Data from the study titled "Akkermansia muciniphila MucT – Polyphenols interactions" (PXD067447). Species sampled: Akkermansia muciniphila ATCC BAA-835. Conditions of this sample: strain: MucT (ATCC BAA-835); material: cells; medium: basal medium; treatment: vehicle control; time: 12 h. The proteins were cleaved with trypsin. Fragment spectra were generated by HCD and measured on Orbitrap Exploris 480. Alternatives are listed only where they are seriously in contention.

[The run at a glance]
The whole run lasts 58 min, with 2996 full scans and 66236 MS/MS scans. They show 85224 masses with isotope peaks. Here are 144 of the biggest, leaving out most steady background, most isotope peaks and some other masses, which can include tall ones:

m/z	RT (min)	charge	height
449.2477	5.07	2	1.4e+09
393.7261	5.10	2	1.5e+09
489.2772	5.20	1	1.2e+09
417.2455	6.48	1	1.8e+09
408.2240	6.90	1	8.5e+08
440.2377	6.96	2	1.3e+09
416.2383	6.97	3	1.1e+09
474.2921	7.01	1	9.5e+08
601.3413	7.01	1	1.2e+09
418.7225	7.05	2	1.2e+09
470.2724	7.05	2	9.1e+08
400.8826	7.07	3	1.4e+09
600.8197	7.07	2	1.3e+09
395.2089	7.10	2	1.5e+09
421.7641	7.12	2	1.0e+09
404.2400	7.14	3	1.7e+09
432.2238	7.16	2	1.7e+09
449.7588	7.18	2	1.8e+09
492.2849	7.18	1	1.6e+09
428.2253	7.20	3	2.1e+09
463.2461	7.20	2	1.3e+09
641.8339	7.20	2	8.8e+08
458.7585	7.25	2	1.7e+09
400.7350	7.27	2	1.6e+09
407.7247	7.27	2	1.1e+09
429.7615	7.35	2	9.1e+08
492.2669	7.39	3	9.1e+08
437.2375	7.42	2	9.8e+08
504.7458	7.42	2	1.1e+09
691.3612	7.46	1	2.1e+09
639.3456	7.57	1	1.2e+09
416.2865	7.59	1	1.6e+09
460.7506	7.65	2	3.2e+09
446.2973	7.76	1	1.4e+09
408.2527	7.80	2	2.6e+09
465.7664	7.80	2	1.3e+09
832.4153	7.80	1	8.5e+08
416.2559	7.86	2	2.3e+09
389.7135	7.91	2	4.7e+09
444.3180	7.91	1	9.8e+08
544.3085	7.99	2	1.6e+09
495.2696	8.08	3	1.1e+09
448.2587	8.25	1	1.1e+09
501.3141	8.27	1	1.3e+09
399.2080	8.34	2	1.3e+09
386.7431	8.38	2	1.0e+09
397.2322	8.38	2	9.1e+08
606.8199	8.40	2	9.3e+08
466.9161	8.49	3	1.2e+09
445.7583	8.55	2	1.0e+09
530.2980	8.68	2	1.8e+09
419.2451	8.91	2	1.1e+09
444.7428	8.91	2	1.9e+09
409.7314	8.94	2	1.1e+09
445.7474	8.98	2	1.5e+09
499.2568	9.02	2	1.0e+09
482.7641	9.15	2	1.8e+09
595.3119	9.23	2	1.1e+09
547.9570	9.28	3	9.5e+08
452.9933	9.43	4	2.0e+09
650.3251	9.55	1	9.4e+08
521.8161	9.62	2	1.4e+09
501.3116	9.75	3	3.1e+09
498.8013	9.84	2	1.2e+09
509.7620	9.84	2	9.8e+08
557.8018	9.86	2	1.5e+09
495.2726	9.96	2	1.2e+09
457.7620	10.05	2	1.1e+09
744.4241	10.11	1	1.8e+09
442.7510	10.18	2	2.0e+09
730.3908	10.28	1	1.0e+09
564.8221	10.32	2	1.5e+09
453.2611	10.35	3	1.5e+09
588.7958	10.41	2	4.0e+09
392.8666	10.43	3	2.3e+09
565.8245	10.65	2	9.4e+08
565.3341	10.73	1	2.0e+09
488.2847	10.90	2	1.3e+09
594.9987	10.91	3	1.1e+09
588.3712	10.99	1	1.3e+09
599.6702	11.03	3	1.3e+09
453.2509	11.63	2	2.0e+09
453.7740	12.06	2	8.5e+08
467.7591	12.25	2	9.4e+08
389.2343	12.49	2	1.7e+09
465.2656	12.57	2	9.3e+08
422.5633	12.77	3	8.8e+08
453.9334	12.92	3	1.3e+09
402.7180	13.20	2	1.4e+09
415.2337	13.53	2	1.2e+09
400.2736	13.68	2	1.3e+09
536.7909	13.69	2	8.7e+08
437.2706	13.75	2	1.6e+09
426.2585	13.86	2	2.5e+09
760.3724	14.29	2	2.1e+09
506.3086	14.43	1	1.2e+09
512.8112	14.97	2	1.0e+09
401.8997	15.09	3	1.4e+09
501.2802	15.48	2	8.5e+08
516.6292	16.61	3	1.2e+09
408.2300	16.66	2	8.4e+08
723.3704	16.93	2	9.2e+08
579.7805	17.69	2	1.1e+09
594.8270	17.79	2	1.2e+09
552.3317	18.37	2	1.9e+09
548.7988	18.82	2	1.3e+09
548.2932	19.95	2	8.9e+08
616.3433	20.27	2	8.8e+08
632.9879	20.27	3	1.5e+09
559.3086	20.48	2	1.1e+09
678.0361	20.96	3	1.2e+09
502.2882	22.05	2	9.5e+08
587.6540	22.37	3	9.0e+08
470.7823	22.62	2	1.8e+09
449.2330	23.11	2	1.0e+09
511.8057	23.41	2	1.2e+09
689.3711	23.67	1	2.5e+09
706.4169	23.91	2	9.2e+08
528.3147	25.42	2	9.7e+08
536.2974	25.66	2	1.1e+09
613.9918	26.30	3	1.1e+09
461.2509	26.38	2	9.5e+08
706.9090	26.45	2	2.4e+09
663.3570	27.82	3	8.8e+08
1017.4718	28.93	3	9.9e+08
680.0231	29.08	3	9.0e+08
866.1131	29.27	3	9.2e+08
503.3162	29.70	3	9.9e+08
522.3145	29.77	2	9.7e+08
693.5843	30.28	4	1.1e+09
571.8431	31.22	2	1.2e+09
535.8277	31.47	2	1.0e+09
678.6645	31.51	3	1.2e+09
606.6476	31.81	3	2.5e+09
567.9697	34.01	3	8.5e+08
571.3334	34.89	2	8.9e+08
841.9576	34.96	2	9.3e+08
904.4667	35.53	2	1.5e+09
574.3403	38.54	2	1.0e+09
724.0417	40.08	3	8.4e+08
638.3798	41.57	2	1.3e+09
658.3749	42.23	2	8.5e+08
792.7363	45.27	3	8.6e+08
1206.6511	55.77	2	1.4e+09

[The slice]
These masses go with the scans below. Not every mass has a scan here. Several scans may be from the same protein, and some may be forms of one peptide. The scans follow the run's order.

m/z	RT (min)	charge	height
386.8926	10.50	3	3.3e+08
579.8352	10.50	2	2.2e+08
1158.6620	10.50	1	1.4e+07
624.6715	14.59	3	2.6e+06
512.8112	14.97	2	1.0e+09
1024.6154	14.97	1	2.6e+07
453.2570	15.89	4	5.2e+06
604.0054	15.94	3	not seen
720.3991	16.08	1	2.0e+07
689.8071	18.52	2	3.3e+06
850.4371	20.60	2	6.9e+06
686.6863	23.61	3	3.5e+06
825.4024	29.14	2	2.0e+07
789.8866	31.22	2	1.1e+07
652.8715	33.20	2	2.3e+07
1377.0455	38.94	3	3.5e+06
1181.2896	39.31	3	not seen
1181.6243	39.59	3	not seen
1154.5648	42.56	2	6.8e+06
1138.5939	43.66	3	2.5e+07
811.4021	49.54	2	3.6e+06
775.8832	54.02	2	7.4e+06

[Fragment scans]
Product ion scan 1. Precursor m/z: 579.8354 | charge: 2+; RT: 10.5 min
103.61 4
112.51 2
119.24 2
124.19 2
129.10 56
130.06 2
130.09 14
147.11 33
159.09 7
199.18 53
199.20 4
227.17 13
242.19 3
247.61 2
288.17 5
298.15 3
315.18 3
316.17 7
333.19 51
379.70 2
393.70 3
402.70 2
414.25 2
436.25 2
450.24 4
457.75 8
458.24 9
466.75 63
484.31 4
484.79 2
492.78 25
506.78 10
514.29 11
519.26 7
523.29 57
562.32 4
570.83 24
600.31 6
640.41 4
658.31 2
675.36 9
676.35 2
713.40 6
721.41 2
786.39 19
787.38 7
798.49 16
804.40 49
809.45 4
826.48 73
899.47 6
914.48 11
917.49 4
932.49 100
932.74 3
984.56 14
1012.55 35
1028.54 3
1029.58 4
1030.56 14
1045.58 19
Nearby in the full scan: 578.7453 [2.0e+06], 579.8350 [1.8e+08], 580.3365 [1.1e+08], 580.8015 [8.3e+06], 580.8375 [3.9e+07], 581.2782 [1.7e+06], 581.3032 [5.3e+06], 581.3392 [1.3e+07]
Top candidate: LLKERGEWK
Est. probability: 0.99
Protein: Small basic protein (Amuc_0243, B2UMD7)
Annotated peaks:
y1-H2O 129.10
y1-NH3 130.09
y1 147.11
immonium W 159.09
a2 199.18
b2 227.17
int(LK) 242.19
y2-H2O 315.18
y2-NH3 316.17
y2 333.19
y6-H2O 2+ 393.70
y6 2+ 402.70
y7-H2O 2+ 457.75
y7-NH3 2+ 458.24
y7 2+ 466.75
b4 484.31
b8 2+ 506.78
y8-H2O 2+ 514.29
y4 519.26
y8 2+ 523.29
p-H2O 2+ 570.83
b5 640.41
y5 675.36
y6-H2O 786.39
a7 798.49
y6 804.40
b7-NH3 809.45
b7 826.48
y7-H2O 914.48
y7 932.49
a8 984.56
b8 1012.55
y8 1045.58

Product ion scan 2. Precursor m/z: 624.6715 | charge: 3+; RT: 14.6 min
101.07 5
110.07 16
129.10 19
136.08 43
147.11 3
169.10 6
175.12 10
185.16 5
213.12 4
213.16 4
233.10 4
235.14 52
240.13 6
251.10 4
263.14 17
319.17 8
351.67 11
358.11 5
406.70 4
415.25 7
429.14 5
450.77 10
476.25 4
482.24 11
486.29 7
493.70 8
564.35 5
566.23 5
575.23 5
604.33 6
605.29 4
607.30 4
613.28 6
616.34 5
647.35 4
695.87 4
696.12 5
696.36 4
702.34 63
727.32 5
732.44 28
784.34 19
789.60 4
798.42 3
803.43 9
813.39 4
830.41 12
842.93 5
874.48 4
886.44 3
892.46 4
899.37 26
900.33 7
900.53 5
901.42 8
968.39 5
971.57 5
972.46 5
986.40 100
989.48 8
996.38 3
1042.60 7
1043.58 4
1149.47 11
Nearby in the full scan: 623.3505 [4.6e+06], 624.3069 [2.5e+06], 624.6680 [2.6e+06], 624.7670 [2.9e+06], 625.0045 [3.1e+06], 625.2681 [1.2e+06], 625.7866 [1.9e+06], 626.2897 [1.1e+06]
Top candidate: KPQPIPAPAAAQPEETAR
Est. probability: 0.99
Protein: Uncharacterized protein (Amuc_0715, B2UQ17)
Annotated peaks:
immonium Q 101.07
b3-NH3 2+ 169.10
y1 175.12
int(APA) 240.13
y6 2+ 351.67
y7-H2O 2+ 406.70
b8 2+ 415.25
b9 2+ 450.77
y4 476.25
b10 2+ 486.29
b5 564.35
y5 605.29
y6 702.34
b7 732.44
y7 830.41
b9 900.53
b10 971.57
b11 1042.60

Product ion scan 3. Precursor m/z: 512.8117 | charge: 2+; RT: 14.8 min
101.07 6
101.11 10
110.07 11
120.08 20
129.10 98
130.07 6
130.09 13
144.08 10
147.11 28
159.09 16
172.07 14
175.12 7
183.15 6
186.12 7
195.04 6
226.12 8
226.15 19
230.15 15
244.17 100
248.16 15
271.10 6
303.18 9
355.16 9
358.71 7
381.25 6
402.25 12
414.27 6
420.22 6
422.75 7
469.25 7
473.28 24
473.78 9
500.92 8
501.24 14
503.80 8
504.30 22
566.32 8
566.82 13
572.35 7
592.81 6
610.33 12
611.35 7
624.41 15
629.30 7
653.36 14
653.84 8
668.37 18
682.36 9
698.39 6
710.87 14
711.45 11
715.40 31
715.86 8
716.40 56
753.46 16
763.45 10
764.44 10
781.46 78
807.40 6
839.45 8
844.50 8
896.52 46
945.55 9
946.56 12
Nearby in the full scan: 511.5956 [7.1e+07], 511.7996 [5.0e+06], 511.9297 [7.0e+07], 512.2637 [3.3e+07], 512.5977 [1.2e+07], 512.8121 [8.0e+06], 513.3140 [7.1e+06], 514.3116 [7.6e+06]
Top candidate: KGQSPLGLPK
Est. probability: 0.99
Protein: Small basic protein (Amuc_0243, B2UMD7)
Annotated peaks:
immonium Q 101.07
a1 101.11
y1-H2O 129.10
y1-NH3 130.09
y1 147.11
b2 186.12
y2-H2O 226.15
y2 244.17
int(PLGL) 381.25
y4 414.27
p-H2O 2+ 503.80
p-NH3 2+ 504.30
b6 611.35
y6 624.41
b7 668.37
a8 753.46
b8-H2O 763.45
b8-NH3 764.44
b8 781.46
y9 896.52

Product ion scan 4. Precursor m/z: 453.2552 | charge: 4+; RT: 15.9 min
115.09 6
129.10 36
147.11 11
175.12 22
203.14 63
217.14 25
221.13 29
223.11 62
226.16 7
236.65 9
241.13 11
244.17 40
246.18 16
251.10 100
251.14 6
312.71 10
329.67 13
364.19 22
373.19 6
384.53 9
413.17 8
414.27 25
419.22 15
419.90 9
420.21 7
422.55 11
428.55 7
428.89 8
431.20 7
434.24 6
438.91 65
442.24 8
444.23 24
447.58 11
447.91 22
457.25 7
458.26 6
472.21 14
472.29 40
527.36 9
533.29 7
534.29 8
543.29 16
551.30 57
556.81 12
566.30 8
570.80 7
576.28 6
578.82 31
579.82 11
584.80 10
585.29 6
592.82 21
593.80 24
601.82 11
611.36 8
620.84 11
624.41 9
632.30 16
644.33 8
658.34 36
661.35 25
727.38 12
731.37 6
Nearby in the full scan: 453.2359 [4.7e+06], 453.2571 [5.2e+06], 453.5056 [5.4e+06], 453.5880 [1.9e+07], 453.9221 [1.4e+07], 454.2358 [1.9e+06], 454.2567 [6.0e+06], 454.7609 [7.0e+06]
Compared with scan 3, the neutral mass is about 785.38 Da heavier. The peaks in common include scan 3's y1, y2, y4 and y6.
Top candidate: ERGEWKKGQSPLGLPK
Est. probability: 0.90
Protein: Small basic protein (Amuc_0243, B2UMD7)
Annotated peaks:
y1-H2O 129.10
y1 147.11
y2-H2O 226.16
y2 244.17
y6 2+ 312.71
y4 414.27
b11 3+ 428.55
b11 3+ isotope 428.89
b4 472.21
y5 527.36
b10-H2O 2+ 584.80
b10-NH3 2+ 585.29
b10 2+ 593.80
y6 624.41
b13 2+ 727.38
Probably mixed in: TRWMGVRPTVR, charge 3, m/z 453.59; its peaks: y1 175.12, b3 444.23, y4 472.29, b5 632.30, b6 731.37

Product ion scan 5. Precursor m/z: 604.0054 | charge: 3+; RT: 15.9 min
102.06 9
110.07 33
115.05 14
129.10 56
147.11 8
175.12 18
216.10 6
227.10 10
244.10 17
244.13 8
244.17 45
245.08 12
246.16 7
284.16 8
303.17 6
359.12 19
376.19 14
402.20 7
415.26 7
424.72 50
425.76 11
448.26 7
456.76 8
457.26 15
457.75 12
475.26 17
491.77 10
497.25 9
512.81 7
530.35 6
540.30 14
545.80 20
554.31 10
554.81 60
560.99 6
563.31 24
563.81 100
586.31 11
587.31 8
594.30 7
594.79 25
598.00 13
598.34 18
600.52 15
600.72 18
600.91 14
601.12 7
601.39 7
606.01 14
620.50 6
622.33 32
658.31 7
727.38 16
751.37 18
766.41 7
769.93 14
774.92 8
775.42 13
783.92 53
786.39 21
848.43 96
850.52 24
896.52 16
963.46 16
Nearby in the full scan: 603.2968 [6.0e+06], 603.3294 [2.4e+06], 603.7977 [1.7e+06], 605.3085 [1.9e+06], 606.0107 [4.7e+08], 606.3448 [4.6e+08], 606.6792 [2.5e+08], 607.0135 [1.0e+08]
The same neutral mass as scan 4, in a different charge state and at about the same time. The peaks in common include scan 4's b13 2+, y1 and y2.
Top candidate: ERGEWKKGQSPLGLPK
Est. probability: 0.90
Protein: Small basic protein (Amuc_0243, B2UMD7)
Annotated peaks:
a1 102.06
y1-H2O 129.10
y1 147.11
y2 244.17
b7 2+ 457.75
y10 2+ 512.81
y15 3+ 560.99
p-H2O 3+ 598.00
p-NH3 3+ 598.34
b13 2+ 727.38
b14-H2O 2+ 774.92
b14-NH3 2+ 775.42
b14 2+ 783.92
b6 786.39
y9 896.52

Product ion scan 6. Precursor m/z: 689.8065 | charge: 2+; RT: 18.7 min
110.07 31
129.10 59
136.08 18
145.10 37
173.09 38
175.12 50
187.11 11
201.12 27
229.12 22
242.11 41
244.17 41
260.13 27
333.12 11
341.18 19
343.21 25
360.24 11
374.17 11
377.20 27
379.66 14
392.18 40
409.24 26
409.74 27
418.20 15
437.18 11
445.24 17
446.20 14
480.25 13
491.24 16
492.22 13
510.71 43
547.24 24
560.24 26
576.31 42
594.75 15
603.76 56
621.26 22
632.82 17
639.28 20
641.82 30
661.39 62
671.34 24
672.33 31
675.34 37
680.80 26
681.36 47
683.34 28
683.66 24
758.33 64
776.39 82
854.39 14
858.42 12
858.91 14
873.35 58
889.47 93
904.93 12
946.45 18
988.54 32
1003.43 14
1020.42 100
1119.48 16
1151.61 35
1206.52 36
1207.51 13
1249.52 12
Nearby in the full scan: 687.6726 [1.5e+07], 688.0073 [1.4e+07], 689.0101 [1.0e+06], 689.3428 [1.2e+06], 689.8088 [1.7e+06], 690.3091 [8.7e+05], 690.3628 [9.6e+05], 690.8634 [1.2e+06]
Top candidate: TASVFDHEDCVR
Est. probability: 0.99
Protein: Beta-lactamase (Amuc_0106, B2ULQ7)
Annotated peaks:
immonium H 110.07
a2 145.10
b2 173.09
y1 175.12
int(SV) 187.11
b3-H2O 242.11
b3 260.13
b4-H2O 341.18
y3 377.20
y6 2+ 379.66
y7 2+ 437.18
y4 492.22
y8 2+ 510.71
y9 2+ 560.24
y10-H2O 2+ 594.75
y10 2+ 603.76
y5 621.26
y11 2+ 639.28
p-H2O 2+ 680.80
y6 758.33
y7 873.35
y8 1020.42
y9 1119.48
y10 1206.52

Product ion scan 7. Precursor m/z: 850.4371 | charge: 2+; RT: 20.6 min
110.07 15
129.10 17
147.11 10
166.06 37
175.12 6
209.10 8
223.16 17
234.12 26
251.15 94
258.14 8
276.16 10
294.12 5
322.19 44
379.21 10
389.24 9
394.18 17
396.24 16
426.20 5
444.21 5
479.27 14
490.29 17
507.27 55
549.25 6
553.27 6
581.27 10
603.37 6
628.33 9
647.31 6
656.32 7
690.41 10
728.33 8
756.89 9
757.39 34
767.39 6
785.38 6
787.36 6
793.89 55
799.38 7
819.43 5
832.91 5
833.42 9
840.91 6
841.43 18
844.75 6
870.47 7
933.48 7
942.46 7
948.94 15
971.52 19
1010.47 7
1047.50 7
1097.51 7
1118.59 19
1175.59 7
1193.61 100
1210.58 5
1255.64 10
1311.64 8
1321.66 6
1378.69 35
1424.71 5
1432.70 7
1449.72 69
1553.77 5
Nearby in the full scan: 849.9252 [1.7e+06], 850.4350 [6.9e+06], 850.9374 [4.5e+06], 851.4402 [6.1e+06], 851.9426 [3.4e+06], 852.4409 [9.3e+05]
Top candidate: IHAGQPYNESLTLEK
Est. probability: 0.99
Protein: Beta-lactamase domain protein (Amuc_2026, B2UP65)
Annotated peaks:
immonium H 110.07
y1-H2O 129.10
y1 147.11
int(HA) 209.10
a2 223.16
b2 251.15
y2-H2O 258.14
y2 276.16
b3 322.19
b4 379.21
y3 389.24
int(HAGQ) 394.18
int(NESL) 444.21
a5 479.27
y4 490.29
b5 507.27
b10 2+ 549.25
y5 603.37
b12-H2O 2+ 647.31
b12 2+ 656.32
y6 690.41
b7 767.39
y14-NH3 2+ 785.38
y14 2+ 793.89
y7 819.43
p-H2O 2+ 841.43
y8 933.48
b9 1010.47
b10 1097.51
y10-H2O 1175.59
y10 1193.61
b11 1210.58
b12 1311.64
y11 1321.66
y12 1378.69
b13 1424.71
y13-NH3 1432.70
y13 1449.72
b14 1553.77

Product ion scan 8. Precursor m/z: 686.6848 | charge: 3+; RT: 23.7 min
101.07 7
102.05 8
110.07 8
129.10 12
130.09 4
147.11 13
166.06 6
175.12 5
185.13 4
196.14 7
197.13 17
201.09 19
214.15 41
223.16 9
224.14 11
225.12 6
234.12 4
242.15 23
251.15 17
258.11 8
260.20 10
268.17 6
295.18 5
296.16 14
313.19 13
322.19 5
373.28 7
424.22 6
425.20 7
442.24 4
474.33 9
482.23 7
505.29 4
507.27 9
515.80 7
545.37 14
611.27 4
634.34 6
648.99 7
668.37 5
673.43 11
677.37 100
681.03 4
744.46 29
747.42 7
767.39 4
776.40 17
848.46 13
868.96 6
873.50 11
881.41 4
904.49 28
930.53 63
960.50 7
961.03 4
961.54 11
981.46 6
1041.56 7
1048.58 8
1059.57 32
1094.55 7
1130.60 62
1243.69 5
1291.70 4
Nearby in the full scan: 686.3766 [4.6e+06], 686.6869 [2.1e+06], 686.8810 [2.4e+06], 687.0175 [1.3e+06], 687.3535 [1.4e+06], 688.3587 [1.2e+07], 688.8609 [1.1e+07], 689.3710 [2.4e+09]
Compared with scan 7, the neutral mass is about 358.17 Da heavier. Recurring here: scan 7's b2, b3, b5 and b7. Shifted by that mass: scan 7's y1 to 505.29 (y4 here), y2 to 634.34 (y5 here), y3 to 747.42 (y6 here), y4 to 848.46 (y7 here), y5 to 961.54 (y8 here).
Top candidate: IHAGQPYNESLTLEKMAR
Est. probability: 0.99
Protein: Beta-lactamase domain protein (Amuc_2026, B2UP65)
Annotated peaks:
immonium Q 101.07
immonium E 102.05
immonium H 110.07
y1 175.12
a2 223.16
b2 251.15
b3 322.19
y4 505.29
b5 507.27
y5 634.34
y17 3+ 648.99
y6 747.42
b7 767.39
y13 2+ 776.40
y7 848.46
b8 881.41
y8 961.54
y9 1048.58
Probably mixed in: QLAEGEAQATLLK, charge 2, m/z 686.38; its peaks: y1 147.11, b2 242.15, y2 260.20, b3 313.19, y3 373.28, y4 474.33, y5 545.37, y6 673.43, y7 744.46, y8 873.50, y9 930.53, y10 1059.57, y11 1130.60, y12 1243.69

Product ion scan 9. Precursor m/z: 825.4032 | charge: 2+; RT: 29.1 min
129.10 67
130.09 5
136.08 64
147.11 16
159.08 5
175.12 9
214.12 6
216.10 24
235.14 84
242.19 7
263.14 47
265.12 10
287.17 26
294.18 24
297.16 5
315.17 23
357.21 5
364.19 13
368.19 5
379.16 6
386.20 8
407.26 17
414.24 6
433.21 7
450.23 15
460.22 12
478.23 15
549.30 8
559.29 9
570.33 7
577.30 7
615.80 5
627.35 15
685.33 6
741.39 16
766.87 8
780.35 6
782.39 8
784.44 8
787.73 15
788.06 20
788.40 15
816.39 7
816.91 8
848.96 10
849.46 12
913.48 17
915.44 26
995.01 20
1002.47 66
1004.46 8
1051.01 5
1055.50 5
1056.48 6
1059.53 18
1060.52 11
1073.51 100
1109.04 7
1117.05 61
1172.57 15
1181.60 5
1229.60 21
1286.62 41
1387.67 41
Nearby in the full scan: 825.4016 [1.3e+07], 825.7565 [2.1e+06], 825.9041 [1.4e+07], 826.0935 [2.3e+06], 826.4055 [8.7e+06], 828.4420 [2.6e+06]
Top candidate: VYTGGVASC(pam)NGYLFK
Est. probability: 0.90
Protein: Beta-lactamase domain protein (Amuc_2026, B2UP65)
Annotated peaks:
y1-H2O 129.10
y1-NH3 130.09
immonium Y 136.08
y1 147.11
int(TG) 159.08
int(GGV) 214.12
int(TGG) 216.10
a2 235.14
b2 263.14
int(YT) 265.12
y2 294.18
int(TGGV) 315.17
b3 364.19
int(YTGG) 379.16
y3 407.26
a5 450.23
b5-H2O 460.22
b5 478.23
a6 549.30
b6-H2O 559.29
y4 570.33
b6 577.30
y5 627.35
y13-H2O 2+ 685.33
y6 741.39
y14-H2O 2+ 766.87
p-H2O 2+ 816.39
y7 915.44
y8 1002.47
y9-H2O 1055.50
y9-NH3 1056.48
y9 1073.51
y10 1172.57
y11 1229.60
y12 1286.62
y13 1387.67

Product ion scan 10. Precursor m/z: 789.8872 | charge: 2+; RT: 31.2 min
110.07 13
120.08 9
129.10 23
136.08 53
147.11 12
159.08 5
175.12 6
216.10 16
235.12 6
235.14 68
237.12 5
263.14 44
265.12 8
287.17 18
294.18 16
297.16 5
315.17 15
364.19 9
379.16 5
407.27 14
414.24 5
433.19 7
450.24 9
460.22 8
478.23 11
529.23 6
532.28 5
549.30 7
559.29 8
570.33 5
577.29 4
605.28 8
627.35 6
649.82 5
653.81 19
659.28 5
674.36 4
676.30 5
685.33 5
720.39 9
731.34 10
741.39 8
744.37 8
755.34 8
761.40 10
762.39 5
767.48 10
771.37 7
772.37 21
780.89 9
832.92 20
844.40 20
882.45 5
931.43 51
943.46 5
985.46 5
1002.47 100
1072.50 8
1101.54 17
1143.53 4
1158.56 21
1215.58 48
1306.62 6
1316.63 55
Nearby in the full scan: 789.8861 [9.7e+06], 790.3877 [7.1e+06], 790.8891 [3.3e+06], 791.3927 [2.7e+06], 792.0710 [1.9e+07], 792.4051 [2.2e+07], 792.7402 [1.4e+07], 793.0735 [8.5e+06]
Compared with scan 9, the neutral mass is about 71.03 Da lighter. The peaks in common include that scan's b5, b6, y1, y2, y3, y4, y5 and y6. Moved by the same mass: scan 9's y7 to 844.40, y8 to 931.43, y9 to 1002.47, y10 to 1101.54, y11 to 1158.56.
Top candidate: VYTGGVASCNGYLFK
Est. probability: 0.99
Protein: Beta-lactamase domain protein (Amuc_2026, B2UP65)
Annotated peaks:
immonium F 120.08
y1-H2O 129.10
immonium Y 136.08
y1 147.11
int(TG) 159.08
int(TGG) 216.10
a2 235.14
int(YT-CO) 237.12
b2 263.14
int(YT) 265.12
y2 294.18
int(TGGV) 315.17
b3 364.19
int(YTGG) 379.16
y3 407.27
a5 450.24
b5-H2O 460.22
b5 478.23
a6 549.30
b6-H2O 559.29
y4 570.33
b6 577.29
y5 627.35
y13-H2O 2+ 649.82
y14-H2O 2+ 731.34
y6 741.39
p-H2O 2+ 780.89
y7 844.40
y8 931.43
y9 1002.47
y10 1101.54
y11 1158.56
y12 1215.58
y13 1316.63

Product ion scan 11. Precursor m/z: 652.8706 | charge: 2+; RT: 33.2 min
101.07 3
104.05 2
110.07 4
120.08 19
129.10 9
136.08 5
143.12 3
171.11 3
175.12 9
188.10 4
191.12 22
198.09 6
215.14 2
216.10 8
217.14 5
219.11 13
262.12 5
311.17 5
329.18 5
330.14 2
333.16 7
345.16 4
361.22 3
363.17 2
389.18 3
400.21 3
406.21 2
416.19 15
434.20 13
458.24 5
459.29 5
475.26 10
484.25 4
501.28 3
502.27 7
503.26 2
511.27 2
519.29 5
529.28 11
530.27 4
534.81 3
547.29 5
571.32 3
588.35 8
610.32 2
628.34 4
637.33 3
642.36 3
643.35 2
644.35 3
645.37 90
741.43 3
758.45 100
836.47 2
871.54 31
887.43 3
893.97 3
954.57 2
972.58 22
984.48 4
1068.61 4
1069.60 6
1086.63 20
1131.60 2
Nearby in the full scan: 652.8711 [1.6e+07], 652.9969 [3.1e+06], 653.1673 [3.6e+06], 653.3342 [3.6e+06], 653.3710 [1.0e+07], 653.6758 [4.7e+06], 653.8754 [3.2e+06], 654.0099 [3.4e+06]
Top candidate: AFNTLIGLNSVR
Est. probability: 0.99
Protein: Beta-lactamase (Amuc_0106, B2ULQ7)
Annotated peaks:
immonium F 120.08
int(IG-CO) 143.12
int(IG) 171.11
y1 175.12
int(NT-CO) 188.10
a2 191.12
int(NT-H2O) 198.09
int(TL) 215.14
int(NT) 216.10
b2 219.11
int(FN) 262.12
int(NTL-H2O) 311.17
int(NTL) 329.18
b3 333.16
int(FNT-H2O) 345.16
y3 361.22
int(FNT) 363.17
a4 406.21
b4-H2O 416.19
b4 434.20
y4-NH3 458.24
y4 475.26
a5 519.29
b5-H2O 529.28
y10-H2O 2+ 534.81
b5 547.29
y5-NH3 571.32
y5 588.35
y6-NH3 628.34
b6-H2O 642.36
b6-NH3 643.35
p-NH3 2+ 644.35
y6 645.37
y7-NH3 741.43
y7 758.45
y8 871.54
y9-H2O 954.57
y9 972.58
y10-H2O 1068.61
y10-NH3 1069.60
y10 1086.63

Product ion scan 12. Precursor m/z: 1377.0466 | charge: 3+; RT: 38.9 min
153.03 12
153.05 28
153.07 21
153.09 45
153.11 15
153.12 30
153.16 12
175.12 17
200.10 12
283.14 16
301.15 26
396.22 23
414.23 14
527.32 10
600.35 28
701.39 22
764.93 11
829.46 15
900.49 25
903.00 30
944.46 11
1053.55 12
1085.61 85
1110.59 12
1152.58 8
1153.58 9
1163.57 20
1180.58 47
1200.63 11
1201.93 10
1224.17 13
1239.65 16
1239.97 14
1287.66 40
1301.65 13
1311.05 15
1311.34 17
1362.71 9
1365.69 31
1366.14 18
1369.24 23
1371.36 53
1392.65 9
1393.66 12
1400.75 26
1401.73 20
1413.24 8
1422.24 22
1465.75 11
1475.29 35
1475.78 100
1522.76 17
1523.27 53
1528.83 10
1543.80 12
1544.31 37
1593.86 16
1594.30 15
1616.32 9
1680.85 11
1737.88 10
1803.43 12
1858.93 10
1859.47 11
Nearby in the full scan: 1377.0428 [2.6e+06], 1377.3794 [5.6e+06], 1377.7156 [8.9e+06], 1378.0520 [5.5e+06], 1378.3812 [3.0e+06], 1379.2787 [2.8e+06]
Top candidate: unidentified

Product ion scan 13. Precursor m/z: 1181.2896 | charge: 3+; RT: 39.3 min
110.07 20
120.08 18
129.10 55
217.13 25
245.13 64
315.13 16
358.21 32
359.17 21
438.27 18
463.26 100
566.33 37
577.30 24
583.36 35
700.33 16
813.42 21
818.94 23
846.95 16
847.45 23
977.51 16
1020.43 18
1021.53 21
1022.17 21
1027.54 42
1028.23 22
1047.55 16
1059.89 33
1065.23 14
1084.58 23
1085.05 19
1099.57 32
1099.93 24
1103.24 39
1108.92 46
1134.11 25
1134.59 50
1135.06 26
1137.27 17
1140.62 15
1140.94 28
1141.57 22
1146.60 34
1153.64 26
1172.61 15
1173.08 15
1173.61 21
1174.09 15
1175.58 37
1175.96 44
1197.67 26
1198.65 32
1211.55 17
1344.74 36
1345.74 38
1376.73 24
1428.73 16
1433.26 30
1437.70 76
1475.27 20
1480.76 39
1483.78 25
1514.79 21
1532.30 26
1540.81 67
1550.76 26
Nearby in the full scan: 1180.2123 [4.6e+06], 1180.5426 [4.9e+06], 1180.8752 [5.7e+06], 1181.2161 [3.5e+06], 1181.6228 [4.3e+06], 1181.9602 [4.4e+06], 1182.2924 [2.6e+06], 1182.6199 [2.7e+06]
Top candidate: KVLNQPATTMIFPGHGPYTNVKNELLTNPFIS
Est. probability: 0.90
Protein: Beta-lactamase domain protein (Amuc_2026, B2UP65)
Annotated peaks:
immonium H 110.07
immonium F 120.08
int(IFP) 358.21
int(NPF) 359.17
b4-NH3 438.27
y4 463.26
b5-NH3 566.33
y5 577.30
b5 583.36
b16 2+ 846.95
b16 2+ isotope 847.45
b19 2+ 1027.54
b10 1084.58
y20 2+ 1099.57
b21 2+ 1134.11
y21 2+ 1173.08
b11 1197.67
b12 1344.74
b12 isotope 1345.74

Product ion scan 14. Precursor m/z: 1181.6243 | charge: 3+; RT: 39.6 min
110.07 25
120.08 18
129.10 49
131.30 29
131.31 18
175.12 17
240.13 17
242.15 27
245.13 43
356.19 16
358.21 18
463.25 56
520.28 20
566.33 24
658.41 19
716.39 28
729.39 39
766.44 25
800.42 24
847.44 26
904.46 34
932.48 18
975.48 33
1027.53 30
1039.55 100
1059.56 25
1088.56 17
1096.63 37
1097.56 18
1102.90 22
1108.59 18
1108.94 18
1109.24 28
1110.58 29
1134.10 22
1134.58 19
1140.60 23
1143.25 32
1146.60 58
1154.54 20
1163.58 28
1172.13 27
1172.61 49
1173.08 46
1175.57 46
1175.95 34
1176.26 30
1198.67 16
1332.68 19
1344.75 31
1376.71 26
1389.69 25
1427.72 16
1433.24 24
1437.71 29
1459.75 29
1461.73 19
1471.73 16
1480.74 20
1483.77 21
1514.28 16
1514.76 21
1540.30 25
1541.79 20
Top candidate: KVLN(deam)QPATTMIFPGHGPYTNVKNELLTNPFIS
Est. probability: 0.10
Alternative assignments: KVLNQPATTMIFPGHGPYTN(deam)VKNELLTNPFIS - 0.10; KVLNQ(deam)PATTMIFPGHGPYTNVKNELLTNPFIS - 0.05; KVLNQPATTMIFPGHGPYTNVKN(deam)ELLTNPFIS - 0.05
The site of the modification is ambiguous.
Protein: Beta-lactamase domain protein (Amuc_2026, B2UP65), if the peptide is right
Annotated peaks, taking the likeliest candidate:
immonium H 110.07
immonium F 120.08
y4 463.25
b5-H2O 566.33
b16 2+ 847.44
b21 2+ 1134.58
y21 2+ 1173.08
p-NH3 3+ 1175.95
b11 1198.67
b25 2+ 1376.71
b26 2+ 1433.24
y27-NH3 2+ 1471.73
b27 2+ 1483.77

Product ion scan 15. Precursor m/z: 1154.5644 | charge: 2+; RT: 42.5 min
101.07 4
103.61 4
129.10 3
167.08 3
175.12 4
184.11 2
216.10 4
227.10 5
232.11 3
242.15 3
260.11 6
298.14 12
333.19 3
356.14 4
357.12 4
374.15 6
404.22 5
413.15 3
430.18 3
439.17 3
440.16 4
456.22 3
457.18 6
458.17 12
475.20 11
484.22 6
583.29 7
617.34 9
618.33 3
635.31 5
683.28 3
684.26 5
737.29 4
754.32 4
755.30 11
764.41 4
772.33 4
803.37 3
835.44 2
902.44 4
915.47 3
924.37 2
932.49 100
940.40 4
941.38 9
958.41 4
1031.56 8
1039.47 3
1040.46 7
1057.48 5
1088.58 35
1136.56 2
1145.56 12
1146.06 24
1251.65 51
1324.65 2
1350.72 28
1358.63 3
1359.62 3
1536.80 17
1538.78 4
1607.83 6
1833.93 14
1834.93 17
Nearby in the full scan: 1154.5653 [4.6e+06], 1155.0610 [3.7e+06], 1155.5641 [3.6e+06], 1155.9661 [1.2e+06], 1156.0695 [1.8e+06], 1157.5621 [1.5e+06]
Top candidate: QMNTPEAWVYGVPAFGGVASAR
Est. probability: 0.99
Protein: Beta-lactamase (Amuc_0106, B2ULQ7)
Annotated peaks:
a1 101.07
y1 175.12
int(NT) 216.10
int(PE) 227.10
a2 232.11
b2 260.11
int(PEA) 298.14
y3 333.19
b3-H2O 356.14
b3-NH3 357.12
b3 374.15
y4 404.22
b4-H2O 457.18
b4-NH3 458.17
b4 475.20
int(PEAW) 484.22
int(PEAWV) 583.29
y7 617.34
b6-H2O 683.28
b6-NH3 684.26
b7-H2O 754.32
b7-NH3 755.30
y8 764.41
b7 772.33
y9 835.44
y10-NH3 915.47
y10 932.49
b8-H2O 940.40
b8-NH3 941.38
b8 958.41
y11 1031.56
b9-H2O 1039.47
b9-NH3 1040.46
b9 1057.48
y12 1088.58
p-H2O 2+ 1145.56
p-NH3 2+ 1146.06
y13 1251.65
y14 1350.72
b12-H2O 1358.63
b12-NH3 1359.62
y15 1536.80
y16 1607.83
y18 1833.93
y18 isotope 1834.93

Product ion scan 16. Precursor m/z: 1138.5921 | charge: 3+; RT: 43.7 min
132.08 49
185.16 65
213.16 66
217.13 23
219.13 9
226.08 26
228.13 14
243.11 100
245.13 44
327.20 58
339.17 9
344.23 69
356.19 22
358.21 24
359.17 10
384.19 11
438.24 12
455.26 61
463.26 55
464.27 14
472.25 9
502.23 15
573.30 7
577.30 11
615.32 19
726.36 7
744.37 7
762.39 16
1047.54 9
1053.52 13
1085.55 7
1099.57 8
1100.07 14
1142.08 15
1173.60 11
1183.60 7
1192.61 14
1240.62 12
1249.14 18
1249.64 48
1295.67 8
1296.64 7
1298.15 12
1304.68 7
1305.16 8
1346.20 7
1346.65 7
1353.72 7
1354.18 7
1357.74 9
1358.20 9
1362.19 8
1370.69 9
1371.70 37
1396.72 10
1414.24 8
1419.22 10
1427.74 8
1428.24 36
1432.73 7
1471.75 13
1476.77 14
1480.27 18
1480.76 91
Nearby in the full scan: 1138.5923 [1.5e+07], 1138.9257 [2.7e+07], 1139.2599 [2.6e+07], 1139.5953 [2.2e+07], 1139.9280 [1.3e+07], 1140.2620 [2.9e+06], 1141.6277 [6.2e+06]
Against scan 13, the neutral mass is about 128.09 Da lighter. The peaks in common include that scan's y4, y5 and y20 2+. Moved by the same mass: scan 13's b5 to 455.26 (b4 here).
Top candidate: VLNQPATTMIFPGHGPYTNVKNELLTNPFIS
Est. probability: 0.90
Protein: Beta-lactamase domain protein (Amuc_2026, B2UP65)
Annotated peaks:
a2 185.16
b2 213.16
y2 219.13
b3 327.20
int(LNQ) 356.19
int(IFP) 358.21
int(NPF) 359.17
b4-NH3 438.24
b4 455.26
y4 463.26
int(NPFI) 472.25
int(PATTM) 502.23
y5 577.30
int(PATTMI) 615.32
y20 2+ 1099.57
y20 2+ isotope 1100.07
b12-H2O 1295.67
y12-NH3 1357.74
b26 2+ 1419.22
y27 2+ 1480.27

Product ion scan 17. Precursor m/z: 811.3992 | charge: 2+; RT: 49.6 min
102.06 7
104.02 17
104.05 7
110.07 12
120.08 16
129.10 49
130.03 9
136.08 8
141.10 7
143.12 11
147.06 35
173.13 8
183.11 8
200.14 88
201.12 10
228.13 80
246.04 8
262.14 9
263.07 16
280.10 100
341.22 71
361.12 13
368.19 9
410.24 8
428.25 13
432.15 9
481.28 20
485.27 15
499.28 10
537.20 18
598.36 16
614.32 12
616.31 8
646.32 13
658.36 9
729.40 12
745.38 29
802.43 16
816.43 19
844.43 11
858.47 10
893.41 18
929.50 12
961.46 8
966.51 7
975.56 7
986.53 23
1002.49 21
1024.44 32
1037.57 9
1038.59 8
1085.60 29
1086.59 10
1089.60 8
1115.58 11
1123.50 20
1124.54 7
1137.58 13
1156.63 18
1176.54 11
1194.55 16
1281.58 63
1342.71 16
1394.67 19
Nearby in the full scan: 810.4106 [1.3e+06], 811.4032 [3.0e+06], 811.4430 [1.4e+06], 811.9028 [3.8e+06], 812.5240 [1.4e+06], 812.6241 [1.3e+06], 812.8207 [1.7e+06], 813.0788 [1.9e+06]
Top candidate: NLISAVMKEVAGEC(pam)S
Est. probability: 0.75
Protein: Beta-lactamase (Amuc_0106, B2ULQ7), if the peptide is right
Annotated peaks:
immonium E 102.06
immonium M 104.05
int(IS-CO) 173.13
int(IS-H2O) 183.11
a2 200.14
int(IS) 201.12
b2 228.13
y2 280.10
b3 341.22
int(GEC(pam)) 361.12
b4-H2O 410.24
b4 428.25
int(AGEC(pam)) 432.15
b5-H2O 481.28
b5 499.28
y5 537.20
b6 598.36
b7 729.40
y14-H2O 2+ 745.38
y8 893.41
b9 986.53
y9 1024.44
b10 1085.60
y10 1123.50
b11 1156.63
y11-H2O 1176.54
y11 1194.55
y12 1281.58
b13 1342.71
y13 1394.67

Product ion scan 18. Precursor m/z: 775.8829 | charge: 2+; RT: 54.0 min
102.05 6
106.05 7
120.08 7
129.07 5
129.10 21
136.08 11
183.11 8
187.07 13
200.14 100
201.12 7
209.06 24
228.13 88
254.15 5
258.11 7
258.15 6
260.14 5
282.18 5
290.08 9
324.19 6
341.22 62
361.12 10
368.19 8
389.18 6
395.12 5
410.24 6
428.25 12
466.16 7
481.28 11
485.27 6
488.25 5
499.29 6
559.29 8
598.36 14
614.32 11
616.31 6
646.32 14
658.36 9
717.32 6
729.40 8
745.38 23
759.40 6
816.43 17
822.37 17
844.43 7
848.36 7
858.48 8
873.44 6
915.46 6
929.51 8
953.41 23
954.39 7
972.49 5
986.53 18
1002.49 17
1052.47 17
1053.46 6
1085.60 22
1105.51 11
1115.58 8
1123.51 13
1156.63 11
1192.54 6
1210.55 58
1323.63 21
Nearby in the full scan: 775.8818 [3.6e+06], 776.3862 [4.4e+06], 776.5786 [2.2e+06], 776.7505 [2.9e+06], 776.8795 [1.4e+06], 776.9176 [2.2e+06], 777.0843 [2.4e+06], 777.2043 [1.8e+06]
Top candidate: NLISAVMKEVAGECS
Est. probability: 0.99
Protein: Beta-lactamase (Amuc_0106, B2ULQ7)
Annotated peaks:
immonium E 102.05
y1 106.05
int(AG) 129.07
int(IS-H2O) 183.11
int(GE) 187.07
a2 200.14
int(IS) 201.12
y2 209.06
b2 228.13
int(AGE) 258.11
int(KE) 258.15
int(MK) 260.14
int(GEC) 290.08
b3-NH3 324.19
b3 341.22
int(AGEC) 361.12
int(MKE) 389.18
y4 395.12
b4-H2O 410.24
b4 428.25
y5 466.16
b5-H2O 481.28
int(VMKE) 488.25
b5 499.29
b6 598.36
b7 729.40
y8 822.37
y9 953.41
b9 986.53
y10 1052.47
b10 1085.60
y11-H2O 1105.51
y11 1123.51
b11 1156.63
y12-H2O 1192.54
y12 1210.55
y13 1323.63

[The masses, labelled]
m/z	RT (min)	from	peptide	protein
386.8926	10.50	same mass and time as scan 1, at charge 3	LLKERGEWK	Small basic protein (B2UMD7)
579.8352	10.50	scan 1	LLKERGEWK	Small basic protein (B2UMD7)
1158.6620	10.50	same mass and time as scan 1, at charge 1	LLKERGEWK	Small basic protein (B2UMD7)
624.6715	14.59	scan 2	KPQPIPAPAAAQPEETAR	Uncharacterized protein (B2UQ17)
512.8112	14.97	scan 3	KGQSPLGLPK	Small basic protein (B2UMD7)
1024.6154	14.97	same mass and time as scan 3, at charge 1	KGQSPLGLPK	Small basic protein (B2UMD7)
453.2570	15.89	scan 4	ERGEWKKGQSPLGLPK	Small basic protein (B2UMD7)
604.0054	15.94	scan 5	ERGEWKKGQSPLGLPK	Small basic protein (B2UMD7)
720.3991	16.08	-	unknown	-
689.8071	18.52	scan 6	TASVFDHEDCVR	Beta-lactamase (B2ULQ7)
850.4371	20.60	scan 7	IHAGQPYNESLTLEK	Beta-lactamase domain protein (B2UP65)
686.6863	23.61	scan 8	IHAGQPYNESLTLEKMAR	Beta-lactamase domain protein (B2UP65)
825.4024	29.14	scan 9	VYTGGVASC(pam)NGYLFK	Beta-lactamase domain protein (B2UP65)
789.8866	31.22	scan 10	VYTGGVASCNGYLFK	Beta-lactamase domain protein (B2UP65)
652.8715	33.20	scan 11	AFNTLIGLNSVR	Beta-lactamase (B2ULQ7)
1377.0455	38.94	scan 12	unknown	-
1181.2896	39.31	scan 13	KVLNQPATTMIFPGHGPYTNVKNELLTNPFIS	Beta-lactamase domain protein (B2UP65)
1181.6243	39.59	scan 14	KVLN(deam)QPATTMIFPGHGPYTNVKNELLTNPFIS (only a guess)	Beta-lactamase domain protein (B2UP65), if the peptide is right
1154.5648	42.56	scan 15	QMNTPEAWVYGVPAFGGVASAR	Beta-lactamase (B2ULQ7)
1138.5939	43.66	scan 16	VLNQPATTMIFPGHGPYTNVKNELLTNPFIS	Beta-lactamase domain protein (B2UP65)
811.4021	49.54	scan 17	NLISAVMKEVAGEC(pam)S (uncertain)	Beta-lactamase (B2ULQ7), if the peptide is right
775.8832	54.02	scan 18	NLISAVMKEVAGECS	Beta-lactamase (B2ULQ7)

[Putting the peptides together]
- Scans 1, 3, 4 and 5: 3 peptides of Small basic protein (Amuc_0243, B2UMD7). These scans cover residues 28-46 of its 51 residues.
- Scans 6, 11, 15 and 18: 4 peptides of Beta-lactamase (Amuc_0106, B2ULQ7). These scans cover residues 115-126, 222-255 and 364-378 of its 378 residues. Scan 17 may belong here too.
- Scans 7, 8, 9, 10, 13 and 16: 5 peptides of Beta-lactamase domain protein (Amuc_2026, B2UP65). These scans cover residues 6-20, 75-92 and 178-209 of its 209 residues. Scan 14 may belong here too.